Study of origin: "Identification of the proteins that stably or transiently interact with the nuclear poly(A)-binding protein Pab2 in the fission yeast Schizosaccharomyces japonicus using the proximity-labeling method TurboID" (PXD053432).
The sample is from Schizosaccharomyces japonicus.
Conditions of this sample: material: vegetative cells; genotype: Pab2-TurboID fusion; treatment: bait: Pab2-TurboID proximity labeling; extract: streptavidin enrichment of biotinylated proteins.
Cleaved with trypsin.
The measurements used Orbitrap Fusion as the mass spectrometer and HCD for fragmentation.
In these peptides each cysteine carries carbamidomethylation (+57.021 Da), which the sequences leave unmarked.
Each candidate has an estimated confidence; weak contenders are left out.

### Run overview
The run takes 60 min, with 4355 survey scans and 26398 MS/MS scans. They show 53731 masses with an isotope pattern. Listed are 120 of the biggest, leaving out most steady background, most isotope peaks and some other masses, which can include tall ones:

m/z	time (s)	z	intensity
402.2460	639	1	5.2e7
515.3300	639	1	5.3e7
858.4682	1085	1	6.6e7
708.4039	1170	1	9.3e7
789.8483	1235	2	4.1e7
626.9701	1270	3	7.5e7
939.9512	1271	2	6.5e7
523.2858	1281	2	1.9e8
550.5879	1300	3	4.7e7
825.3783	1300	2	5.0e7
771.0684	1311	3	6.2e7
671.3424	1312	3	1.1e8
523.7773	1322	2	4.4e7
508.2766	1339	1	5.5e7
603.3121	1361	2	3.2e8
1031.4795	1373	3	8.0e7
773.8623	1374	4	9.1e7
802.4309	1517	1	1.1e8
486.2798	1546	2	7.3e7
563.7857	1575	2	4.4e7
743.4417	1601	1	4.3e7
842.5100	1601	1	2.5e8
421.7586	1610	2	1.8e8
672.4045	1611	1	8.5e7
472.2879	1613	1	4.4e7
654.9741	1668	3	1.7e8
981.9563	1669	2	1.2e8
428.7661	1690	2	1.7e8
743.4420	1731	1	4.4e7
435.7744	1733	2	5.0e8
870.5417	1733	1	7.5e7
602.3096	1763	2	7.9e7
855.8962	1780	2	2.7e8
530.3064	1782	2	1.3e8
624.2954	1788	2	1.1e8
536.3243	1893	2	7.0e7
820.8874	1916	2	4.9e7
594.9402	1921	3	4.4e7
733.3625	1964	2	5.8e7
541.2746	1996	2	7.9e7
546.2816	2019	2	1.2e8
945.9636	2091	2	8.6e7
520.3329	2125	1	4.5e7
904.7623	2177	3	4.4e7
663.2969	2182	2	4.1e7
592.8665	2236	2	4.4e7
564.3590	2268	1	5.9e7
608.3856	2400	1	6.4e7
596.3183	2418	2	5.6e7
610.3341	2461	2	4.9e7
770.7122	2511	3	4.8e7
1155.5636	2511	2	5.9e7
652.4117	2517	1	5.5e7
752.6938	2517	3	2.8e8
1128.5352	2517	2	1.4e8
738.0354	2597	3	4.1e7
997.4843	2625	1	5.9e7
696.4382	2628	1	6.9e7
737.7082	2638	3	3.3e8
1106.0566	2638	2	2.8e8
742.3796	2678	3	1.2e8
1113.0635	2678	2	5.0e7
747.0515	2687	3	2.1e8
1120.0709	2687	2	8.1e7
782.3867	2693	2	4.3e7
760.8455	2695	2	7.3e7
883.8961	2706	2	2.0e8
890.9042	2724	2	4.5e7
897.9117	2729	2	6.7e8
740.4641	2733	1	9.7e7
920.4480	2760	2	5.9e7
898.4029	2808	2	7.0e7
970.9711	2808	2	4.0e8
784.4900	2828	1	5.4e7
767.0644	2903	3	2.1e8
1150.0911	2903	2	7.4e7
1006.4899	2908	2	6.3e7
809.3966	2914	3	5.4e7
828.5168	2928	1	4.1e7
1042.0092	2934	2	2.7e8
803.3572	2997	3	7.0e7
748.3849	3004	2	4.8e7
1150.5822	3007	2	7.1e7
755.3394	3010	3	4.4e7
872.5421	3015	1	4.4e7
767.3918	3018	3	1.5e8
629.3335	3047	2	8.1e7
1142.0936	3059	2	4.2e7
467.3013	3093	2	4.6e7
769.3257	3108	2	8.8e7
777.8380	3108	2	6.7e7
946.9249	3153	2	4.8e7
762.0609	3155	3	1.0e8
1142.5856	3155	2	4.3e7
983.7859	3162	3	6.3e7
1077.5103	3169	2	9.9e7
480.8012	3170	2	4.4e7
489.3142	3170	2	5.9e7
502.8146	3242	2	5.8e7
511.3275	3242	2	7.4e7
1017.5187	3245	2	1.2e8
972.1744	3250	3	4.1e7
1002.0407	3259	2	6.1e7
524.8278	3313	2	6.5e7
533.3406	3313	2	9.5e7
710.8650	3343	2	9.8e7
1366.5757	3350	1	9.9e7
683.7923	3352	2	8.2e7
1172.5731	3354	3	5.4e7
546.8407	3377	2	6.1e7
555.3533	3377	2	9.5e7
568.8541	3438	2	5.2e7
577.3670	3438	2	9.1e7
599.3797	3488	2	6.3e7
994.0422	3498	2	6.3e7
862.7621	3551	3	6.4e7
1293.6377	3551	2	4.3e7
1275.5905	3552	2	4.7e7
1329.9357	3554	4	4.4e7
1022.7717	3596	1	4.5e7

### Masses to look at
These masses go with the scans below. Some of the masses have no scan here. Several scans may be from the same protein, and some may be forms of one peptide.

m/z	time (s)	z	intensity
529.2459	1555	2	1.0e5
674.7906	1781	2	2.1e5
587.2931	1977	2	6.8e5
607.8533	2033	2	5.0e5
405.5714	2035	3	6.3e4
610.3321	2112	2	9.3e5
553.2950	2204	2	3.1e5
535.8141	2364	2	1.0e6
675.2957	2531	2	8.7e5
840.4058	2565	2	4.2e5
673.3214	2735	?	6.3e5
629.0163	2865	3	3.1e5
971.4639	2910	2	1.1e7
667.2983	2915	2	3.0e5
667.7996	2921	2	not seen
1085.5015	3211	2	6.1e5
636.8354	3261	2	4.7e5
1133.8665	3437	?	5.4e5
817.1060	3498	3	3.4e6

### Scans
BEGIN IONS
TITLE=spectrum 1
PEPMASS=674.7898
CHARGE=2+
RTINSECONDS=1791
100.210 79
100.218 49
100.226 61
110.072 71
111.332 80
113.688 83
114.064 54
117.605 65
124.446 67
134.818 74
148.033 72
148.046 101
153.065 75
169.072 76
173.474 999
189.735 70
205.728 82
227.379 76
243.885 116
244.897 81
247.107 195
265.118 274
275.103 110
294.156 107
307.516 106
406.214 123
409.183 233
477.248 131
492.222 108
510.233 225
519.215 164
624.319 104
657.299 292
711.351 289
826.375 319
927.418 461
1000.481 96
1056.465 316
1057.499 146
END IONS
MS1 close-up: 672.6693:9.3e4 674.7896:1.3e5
Peak annotations: y3 at 406.214; y4 at 477.248; y5 at 624.319; y6 at 711.351; y7 at 826.375; y8 at 927.418; y9 at 1056.465; b2-H2O at 275.103; a2 at 265.118
First choice: EYETDSFAMQK
Certainty: very high, 99%
Protein: adenine phosphoribosyltransferase (apt1, B6JZ35)

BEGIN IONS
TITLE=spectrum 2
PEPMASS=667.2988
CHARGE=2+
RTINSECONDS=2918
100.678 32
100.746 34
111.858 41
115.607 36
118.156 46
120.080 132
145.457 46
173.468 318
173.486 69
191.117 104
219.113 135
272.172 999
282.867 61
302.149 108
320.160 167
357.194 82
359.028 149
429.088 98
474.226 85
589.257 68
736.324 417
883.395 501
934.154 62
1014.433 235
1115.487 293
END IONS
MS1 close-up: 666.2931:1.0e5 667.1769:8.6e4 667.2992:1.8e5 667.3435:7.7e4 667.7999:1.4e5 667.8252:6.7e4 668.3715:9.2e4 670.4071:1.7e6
Peak annotations: y2 at 272.172; y4 at 474.226; y5 at 589.257; y6 at 736.324; y7 at 883.395; y8 at 1014.433; y9 at 1115.487; b2 at 219.113; b3 at 320.160; b3-H2O at 302.149; a2 at 191.117; F immonium at 120.080
First choice: FATMFFDSDPR
Certainty: very high, 99%
Protein: Glycerol-3-phosphate dehydrogenase [NAD(+)] (gpd1, B6JVJ6)

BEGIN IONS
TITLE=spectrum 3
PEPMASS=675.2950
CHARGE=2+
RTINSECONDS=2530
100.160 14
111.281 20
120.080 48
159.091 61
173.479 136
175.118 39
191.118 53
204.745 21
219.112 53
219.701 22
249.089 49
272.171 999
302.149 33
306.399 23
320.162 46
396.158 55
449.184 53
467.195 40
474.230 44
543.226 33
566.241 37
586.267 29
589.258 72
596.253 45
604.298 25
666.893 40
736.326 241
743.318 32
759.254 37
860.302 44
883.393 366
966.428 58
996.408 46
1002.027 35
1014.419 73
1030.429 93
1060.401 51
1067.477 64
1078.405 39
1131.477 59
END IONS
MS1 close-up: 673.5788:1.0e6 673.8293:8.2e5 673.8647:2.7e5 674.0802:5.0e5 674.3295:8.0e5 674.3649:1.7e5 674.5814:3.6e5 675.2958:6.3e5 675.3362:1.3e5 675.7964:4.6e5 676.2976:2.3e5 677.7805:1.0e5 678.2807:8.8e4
Compared with scan 2, the neutral mass is about 15.99 Da heavier. The peaks in common include that scan's b2, b3, y2, y4, y5, y6 and y7. Shifted by that mass: scan 2's y8 to 1030.429, y9 to 1131.477.
Peak annotations: y1 at 175.118; y2 at 272.171; y4 at 474.230; y5 at 589.258; y6 at 736.326; y7 at 883.393; y8 at 1030.429; y9 at 1131.477; y9²⁺ at 566.241; b2 at 219.112; b3 at 320.162; b4 at 467.195; y8-CH4SO at 966.428; y9-CH4SO at 1067.477; b3-H2O at 302.149; b4-H2O at 449.184; b5-H2O at 596.253; b6-H2O at 743.318; b9-CH4SO at 1014.419; b9-H2O at 1060.401; a2 at 191.118; int TM(+15.99) at 249.089; int TM(+15.99)F at 396.158; int TM(+15.99)FF at 543.226; F immonium at 120.080
First choice: FATM(+15.99)FFDSDPR
Certainty: very high, 99%
Protein: Glycerol-3-phosphate dehydrogenase [NAD(+)] (gpd1, B6JVJ6)

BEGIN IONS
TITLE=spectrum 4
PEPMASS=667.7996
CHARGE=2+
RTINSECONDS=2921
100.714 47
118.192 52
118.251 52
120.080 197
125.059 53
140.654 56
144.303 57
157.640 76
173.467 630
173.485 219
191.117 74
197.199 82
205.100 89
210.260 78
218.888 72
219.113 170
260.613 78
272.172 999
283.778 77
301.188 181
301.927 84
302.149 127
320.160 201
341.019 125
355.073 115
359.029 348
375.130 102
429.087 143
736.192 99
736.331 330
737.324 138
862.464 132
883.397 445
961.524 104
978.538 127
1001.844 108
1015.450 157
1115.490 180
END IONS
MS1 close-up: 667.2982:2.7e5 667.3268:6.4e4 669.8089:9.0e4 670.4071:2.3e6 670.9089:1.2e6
Peak annotations: y2 at 272.172; y6 at 736.331; y7 at 883.397; y9 at 1115.490; b2 at 219.113; b3 at 320.160; b3-H2O at 302.149; a2 at 191.117; F immonium at 120.080
First choice: FATMFFDSDPR selected as M+1
Certainty: very high, 99%
Protein: Glycerol-3-phosphate dehydrogenase [NAD(+)] (gpd1, B6JVJ6)

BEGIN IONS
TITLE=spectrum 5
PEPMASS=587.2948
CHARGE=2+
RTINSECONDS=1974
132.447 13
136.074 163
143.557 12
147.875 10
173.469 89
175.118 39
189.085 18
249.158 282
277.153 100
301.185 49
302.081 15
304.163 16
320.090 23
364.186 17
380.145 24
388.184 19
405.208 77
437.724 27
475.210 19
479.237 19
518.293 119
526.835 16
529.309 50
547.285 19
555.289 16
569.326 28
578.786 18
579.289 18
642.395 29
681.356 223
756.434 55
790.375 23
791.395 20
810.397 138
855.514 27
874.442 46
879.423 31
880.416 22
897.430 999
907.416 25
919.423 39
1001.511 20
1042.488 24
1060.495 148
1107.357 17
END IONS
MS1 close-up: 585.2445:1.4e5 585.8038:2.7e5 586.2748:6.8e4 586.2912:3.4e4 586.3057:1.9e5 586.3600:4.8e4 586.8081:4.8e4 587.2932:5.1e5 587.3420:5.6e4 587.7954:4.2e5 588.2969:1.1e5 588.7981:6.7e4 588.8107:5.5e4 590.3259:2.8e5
Peak annotations: y1 at 175.118; y2 at 304.163; y3 at 405.208; y4 at 518.293; y5 at 681.356; y6 at 810.397; y7 at 897.430; y8 at 1060.495; b2 at 277.153; b3 at 364.186; y3-NH3 at 388.184; y7-H2O at 879.423; y8-H2O at 1042.488; a2 at 249.158; int YSE at 380.145; Y immonium at 136.074
First choice: LYSEYITER
Certainty: very high, 99%
Protein: Glycerol-3-phosphate dehydrogenase [NAD(+)] (gpd1, B6JVJ6)

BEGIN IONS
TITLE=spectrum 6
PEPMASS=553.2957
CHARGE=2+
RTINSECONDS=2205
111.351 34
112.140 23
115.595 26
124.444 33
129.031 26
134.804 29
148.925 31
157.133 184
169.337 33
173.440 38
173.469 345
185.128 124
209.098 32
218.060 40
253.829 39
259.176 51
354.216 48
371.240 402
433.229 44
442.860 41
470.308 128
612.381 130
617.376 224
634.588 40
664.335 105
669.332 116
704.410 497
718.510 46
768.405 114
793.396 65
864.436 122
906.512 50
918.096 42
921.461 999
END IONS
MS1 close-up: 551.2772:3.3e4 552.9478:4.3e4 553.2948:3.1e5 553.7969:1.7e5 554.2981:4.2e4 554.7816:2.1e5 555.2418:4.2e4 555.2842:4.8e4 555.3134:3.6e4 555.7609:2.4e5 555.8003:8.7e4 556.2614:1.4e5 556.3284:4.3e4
Peak annotations: y3 at 371.240; y4 at 470.308; y5 at 617.376; y6 at 704.410; y7 at 864.436; y8 at 921.461; b2 at 185.128; y3-NH3 at 354.216; a2 at 157.133; int GC at 218.060
First choice: ALGCSFVPVR
Certainty: very high, 99%
Protein: adenine phosphoribosyltransferase (apt1, B6JZ35)

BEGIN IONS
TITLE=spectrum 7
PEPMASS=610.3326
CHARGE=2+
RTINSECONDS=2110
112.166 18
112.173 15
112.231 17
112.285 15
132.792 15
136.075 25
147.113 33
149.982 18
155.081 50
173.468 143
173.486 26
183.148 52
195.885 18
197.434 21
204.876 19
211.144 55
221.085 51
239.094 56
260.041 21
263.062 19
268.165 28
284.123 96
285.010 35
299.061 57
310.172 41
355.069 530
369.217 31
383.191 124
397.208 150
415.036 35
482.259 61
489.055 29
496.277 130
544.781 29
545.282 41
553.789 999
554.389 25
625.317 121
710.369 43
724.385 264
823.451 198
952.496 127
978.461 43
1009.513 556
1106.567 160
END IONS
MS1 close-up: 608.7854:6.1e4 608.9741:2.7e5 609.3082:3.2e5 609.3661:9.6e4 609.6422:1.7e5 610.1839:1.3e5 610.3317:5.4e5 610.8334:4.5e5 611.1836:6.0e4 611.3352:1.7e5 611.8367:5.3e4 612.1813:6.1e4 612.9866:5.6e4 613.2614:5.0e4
Peak annotations: y1 at 147.113; y2 at 310.172; y5 at 625.317; y8 at 952.496; y9 at 1009.513; y10 at 1106.567; y10²⁺ at 553.789; b2 at 211.144; b3 at 268.165; b4 at 397.208; b5 at 496.277; b7 at 724.385; b8 at 823.451; y10-H2O²⁺ at 544.781; y10-NH3²⁺ at 545.282; a2 at 183.148; int PG at 155.081; int PGE at 284.123; int PGEV at 383.191; int PGEVV at 482.259; Y immonium at 136.075
First choice: LPGEVVEVSYK
Certainty: very high, 99%
Protein: adenine phosphoribosyltransferase (apt1, B6JZ35)

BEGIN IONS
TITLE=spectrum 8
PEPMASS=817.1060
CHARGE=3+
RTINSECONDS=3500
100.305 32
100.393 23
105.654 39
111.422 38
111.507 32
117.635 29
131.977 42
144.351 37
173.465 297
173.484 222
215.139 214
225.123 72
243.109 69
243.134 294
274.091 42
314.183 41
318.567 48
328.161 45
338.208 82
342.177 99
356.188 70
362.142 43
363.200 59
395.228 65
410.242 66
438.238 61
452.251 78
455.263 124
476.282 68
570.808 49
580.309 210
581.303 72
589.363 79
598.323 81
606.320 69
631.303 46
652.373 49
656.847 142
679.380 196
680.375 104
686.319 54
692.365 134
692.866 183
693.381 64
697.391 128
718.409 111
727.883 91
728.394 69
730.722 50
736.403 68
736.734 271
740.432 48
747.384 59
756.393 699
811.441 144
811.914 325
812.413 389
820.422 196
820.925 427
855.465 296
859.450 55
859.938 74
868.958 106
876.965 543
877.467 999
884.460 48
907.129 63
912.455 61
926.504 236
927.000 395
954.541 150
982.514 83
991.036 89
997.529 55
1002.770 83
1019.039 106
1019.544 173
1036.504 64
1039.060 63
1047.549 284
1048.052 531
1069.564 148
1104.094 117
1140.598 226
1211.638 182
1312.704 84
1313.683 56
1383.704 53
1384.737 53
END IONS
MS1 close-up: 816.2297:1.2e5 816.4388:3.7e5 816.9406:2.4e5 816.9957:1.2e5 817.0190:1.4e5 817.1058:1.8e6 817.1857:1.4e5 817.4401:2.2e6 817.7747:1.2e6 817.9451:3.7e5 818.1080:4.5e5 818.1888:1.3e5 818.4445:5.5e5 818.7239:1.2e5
Peak annotations: y3 at 363.200; y4 at 476.282; y5 at 589.363; y6 at 718.409; y7 at 855.465; y8 at 954.541; y9 at 1069.564; y10 at 1140.598; y10²⁺ at 570.808; y11 at 1211.638; y11²⁺ at 606.320; y12²⁺ at 656.847; y13²⁺ at 692.365; y14²⁺ at 727.883; y15²⁺ at 756.393; y16²⁺ at 820.422; y17²⁺ at 876.965; y18²⁺ at 926.504; y20²⁺ at 1019.039; y21²⁺ at 1047.549; y22²⁺ at 1104.094; b2 at 243.134; b6 at 598.323; b7 at 697.391; y15-H2O²⁺ at 747.384; y16-NH3²⁺ at 811.914; b2-H2O at 225.123; b3-H2O at 338.208; b4-H2O at 395.228; b5-H2O at 452.251; b6-H2O at 580.309; b7-H2O at 679.380; a2 at 215.139; int GGQ at 243.109; int QGAA at 328.161; int GGQV at 342.177; y13²⁺+i at 692.866; y16-NH3²⁺+i at 812.413; y17²⁺+i at 877.467; y18²⁺+i at 927.000; y20²⁺+i at 1019.544; y21²⁺+i at 1048.052
First choice: ELLGGQVLQGAATAADVHELLTSR
Certainty: very high, 99%
Protein: Glycerol-3-phosphate dehydrogenase [NAD(+)] (gpd1, B6JVJ6)

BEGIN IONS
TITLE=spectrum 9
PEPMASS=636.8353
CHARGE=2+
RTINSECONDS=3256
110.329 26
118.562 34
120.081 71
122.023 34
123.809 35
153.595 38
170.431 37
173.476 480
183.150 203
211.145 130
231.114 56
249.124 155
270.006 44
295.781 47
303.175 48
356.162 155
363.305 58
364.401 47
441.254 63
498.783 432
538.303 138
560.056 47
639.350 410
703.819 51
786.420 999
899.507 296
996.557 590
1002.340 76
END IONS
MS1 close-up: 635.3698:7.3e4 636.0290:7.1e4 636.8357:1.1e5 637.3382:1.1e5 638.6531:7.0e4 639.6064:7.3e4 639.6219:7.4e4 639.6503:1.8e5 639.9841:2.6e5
Peak annotations: y4 at 538.303; y5 at 639.350; y6 at 786.420; y7 at 899.507; y8 at 996.557; y8²⁺ at 498.783; y7-H2O²⁺ at 441.254; b3-H2O at 356.162; a2 at 249.124; int PL-CO at 183.150; int PL at 211.145; F immonium at 120.081
First choice: EFPLFTTVYR
Certainty: very high, 99%
Protein: Glycerol-3-phosphate dehydrogenase [NAD(+)] (gpd1, B6JVJ6)

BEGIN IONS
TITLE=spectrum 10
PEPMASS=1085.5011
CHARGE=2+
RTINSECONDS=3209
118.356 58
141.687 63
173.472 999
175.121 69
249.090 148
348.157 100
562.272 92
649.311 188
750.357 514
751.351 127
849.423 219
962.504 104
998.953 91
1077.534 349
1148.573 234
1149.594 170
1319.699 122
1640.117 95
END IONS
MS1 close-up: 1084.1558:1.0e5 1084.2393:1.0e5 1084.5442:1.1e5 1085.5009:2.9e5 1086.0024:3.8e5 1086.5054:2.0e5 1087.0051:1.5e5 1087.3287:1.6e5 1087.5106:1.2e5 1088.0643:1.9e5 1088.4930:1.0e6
Peak annotations: y1 at 175.121; y5 at 562.272; y6 at 649.311; y7 at 750.357; y8 at 849.423; y9 at 962.504; y10 at 1077.534; y11 at 1148.573; b2 at 249.090; b3 at 348.157
First choice: TM(+15.99)VEQSCGIADLVTSCLGGR
Certainty: very high, 99%
Protein: Glycerol-3-phosphate dehydrogenase [NAD(+)] (gpd1, B6JVJ6)

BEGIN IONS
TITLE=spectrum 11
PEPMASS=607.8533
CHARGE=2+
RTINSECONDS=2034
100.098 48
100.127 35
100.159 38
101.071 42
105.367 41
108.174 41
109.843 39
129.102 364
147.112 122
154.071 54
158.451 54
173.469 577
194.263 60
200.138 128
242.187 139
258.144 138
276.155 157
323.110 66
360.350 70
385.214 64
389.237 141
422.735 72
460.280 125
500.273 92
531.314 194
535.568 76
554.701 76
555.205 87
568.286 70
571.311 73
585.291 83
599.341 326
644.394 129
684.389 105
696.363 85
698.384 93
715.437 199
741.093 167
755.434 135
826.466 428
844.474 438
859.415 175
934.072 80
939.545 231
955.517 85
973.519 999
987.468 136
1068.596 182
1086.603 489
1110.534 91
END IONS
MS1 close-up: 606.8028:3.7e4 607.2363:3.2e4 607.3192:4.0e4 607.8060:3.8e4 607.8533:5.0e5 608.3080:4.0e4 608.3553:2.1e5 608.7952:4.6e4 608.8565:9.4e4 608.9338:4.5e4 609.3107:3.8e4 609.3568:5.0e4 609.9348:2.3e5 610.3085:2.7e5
Peak annotations: y1 at 147.112; y2 at 276.155; y3 at 389.237; y4 at 460.280; y5 at 531.314; y6 at 644.394; y7 at 715.437; y8 at 844.474; y8²⁺ at 422.735; y9 at 973.519; y10 at 1086.603; b2 at 242.187; b4 at 500.273; b5 at 571.311; b6 at 684.389; b7 at 755.434; b8 at 826.466; b9 at 939.545; b10 at 1068.596; y1-H2O at 129.102; y2-H2O at 258.144; y9-H2O at 955.517; parent-NH3²⁺ at 599.341
First choice: KLEEAIAAIEK
Certainty: very high, 99%
Protein: Eukaryotic translation initiation factor 2 subunit alpha (tif211, B6K4R7)

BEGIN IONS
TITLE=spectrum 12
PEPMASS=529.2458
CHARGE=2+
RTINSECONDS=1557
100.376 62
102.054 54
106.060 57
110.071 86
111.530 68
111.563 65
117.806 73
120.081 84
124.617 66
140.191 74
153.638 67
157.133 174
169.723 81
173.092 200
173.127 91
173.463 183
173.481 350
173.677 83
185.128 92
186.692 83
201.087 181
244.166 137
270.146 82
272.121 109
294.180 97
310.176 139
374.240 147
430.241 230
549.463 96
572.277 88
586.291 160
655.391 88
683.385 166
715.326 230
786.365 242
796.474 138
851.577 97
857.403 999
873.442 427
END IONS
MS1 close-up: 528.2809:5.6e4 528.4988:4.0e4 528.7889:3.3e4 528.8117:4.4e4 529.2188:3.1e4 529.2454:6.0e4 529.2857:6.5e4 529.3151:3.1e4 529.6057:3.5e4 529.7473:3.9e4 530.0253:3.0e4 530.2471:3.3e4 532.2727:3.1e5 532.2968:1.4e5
Peak annotations: y2 at 310.176; y4 at 586.291; y5 at 715.326; y6 at 786.365; y7 at 857.403; b2 at 201.087; b3 at 272.121; a2 at 173.092; E immonium at 102.054; F immonium at 120.081
First choice: AEAAEFEYK
Certainty: very high, 99%
Protein: Proteasome subunit alpha type (scl1, B6K0K6)

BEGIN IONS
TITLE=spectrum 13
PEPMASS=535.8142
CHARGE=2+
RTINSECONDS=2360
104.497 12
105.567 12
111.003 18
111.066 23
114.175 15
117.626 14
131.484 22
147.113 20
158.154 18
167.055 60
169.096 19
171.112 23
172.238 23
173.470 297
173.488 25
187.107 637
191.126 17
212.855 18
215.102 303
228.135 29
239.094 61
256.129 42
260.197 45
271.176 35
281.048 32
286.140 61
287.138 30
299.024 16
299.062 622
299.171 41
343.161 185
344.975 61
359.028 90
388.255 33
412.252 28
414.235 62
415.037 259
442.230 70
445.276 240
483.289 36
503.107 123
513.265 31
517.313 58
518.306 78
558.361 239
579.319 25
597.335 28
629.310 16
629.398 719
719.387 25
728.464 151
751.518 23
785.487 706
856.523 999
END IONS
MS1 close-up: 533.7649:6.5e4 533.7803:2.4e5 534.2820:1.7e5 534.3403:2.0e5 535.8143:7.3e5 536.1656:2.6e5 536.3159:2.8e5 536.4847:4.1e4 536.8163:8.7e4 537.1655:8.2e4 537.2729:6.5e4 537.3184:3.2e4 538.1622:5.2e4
Peak annotations: y1 at 147.113; y2 at 260.197; y4 at 388.255; y5 at 445.276; y6 at 558.361; y7 at 629.398; y8 at 728.464; y9 at 785.487; y10 at 856.523; b2 at 215.102; b3 at 286.140; b4 at 343.161; b5 at 442.230; b6 at 513.265; a2 at 187.107; a5 at 414.235; int VA at 171.112; int VAG at 228.135; int AGVA at 299.171
First choice: DVAGVALGGALK
Certainty: very high, 99%
Protein: Glycerol-3-phosphate dehydrogenase [NAD(+)] (gpd1, B6JVJ6)

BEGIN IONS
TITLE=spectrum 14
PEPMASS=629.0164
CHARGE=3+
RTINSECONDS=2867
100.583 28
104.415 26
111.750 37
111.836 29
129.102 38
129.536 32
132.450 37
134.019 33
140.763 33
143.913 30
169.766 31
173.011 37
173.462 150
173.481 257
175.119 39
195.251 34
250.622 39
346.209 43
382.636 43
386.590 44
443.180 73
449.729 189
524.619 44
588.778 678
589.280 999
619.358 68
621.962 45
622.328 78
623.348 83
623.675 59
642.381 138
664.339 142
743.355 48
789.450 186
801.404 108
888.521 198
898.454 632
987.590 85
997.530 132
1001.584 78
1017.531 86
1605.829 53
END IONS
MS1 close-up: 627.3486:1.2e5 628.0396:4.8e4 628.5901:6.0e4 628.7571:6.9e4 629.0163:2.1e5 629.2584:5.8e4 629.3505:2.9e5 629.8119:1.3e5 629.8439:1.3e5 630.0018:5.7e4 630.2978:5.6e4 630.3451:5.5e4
Peak annotations: y1 at 175.119; y5 at 664.339; y6 at 801.404; y7 at 898.454; y7²⁺ at 449.729; y8 at 997.530; y10²⁺ at 622.328; b6 at 642.381; b7 at 789.450; b8 at 888.521; b9 at 987.590; parent-NH3³⁺ at 623.348
First choice: KSDVLVFVVPHQFVDR
Certainty: high, 90%
Protein: Glycerol-3-phosphate dehydrogenase [NAD(+)] (gpd1, B6JVJ6)

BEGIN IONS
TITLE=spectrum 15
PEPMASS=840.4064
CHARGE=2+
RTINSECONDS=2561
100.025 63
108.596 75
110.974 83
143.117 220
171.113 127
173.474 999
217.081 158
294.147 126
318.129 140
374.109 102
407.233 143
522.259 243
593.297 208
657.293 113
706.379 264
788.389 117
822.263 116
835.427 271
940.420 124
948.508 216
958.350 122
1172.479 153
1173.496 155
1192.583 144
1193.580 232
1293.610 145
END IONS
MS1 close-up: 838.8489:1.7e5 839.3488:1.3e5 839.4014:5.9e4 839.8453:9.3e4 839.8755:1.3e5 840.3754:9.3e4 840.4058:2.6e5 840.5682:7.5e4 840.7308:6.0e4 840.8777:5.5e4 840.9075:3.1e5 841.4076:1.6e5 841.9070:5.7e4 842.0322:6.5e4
Peak annotations: y2 at 294.147; y3 at 407.233; y4 at 522.259; y5 at 593.297; y6 at 706.379; y7 at 835.427; y8 at 948.508; y10 at 1192.583; y11 at 1293.610; b2 at 171.113; a2 at 143.117; int SE at 217.081; int SET at 318.129
First choice: AVSETDELELADLM(+15.99)K
Certainty: very high, 99%
Protein: Eukaryotic translation initiation factor 2 subunit alpha (tif211, B6K4R7)

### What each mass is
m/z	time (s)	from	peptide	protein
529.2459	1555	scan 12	AEAAEFEYK	scl1
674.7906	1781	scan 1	EYETDSFAMQK	apt1
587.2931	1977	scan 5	LYSEYITER	gpd1
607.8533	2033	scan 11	KLEEAIAAIEK	tif211
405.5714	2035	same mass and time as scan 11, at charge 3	KLEEAIAAIEK	tif211
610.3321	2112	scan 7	LPGEVVEVSYK	apt1
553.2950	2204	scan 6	ALGCSFVPVR	apt1
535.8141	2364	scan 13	DVAGVALGGALK	gpd1
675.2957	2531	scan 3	FATM(+15.99)FFDSDPR	gpd1
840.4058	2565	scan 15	AVSETDELELADLM(+15.99)K	tif211
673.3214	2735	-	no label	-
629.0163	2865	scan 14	KSDVLVFVVPHQFVDR	gpd1
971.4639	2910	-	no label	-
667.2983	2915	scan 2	FATMFFDSDPR	gpd1
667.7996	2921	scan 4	FATMFFDSDPR selected as M+1	gpd1
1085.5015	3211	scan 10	TM(+15.99)VEQSCGIADLVTSCLGGR	gpd1
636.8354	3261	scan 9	EFPLFTTVYR	gpd1
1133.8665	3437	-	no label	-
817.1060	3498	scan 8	ELLGGQVLQGAATAADVHELLTSR	gpd1

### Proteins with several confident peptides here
- Scans 1, 6 and 7: 3 peptides of adenine phosphoribosyltransferase (apt1, B6JZ35). These scans cover residues 77-86, 91-101 and 103-113 of its 188 residues.
- Scans 2, 3, 4, 5, 8, 9, 10, 13 and 14: 7 peptides of Glycerol-3-phosphate dehydrogenase [NAD(+)] (gpd1, B6JVJ6). These scans cover residues 107-122, 153-161, 219-230, 264-294, 315-338 and 343-352 of its 385 residues.
- Scans 11 and 15: 2 peptides of Eukaryotic translation initiation factor 2 subunit alpha (tif211, B6K4R7). These scans cover residues 244-254 and 271-285 of its 307 residues.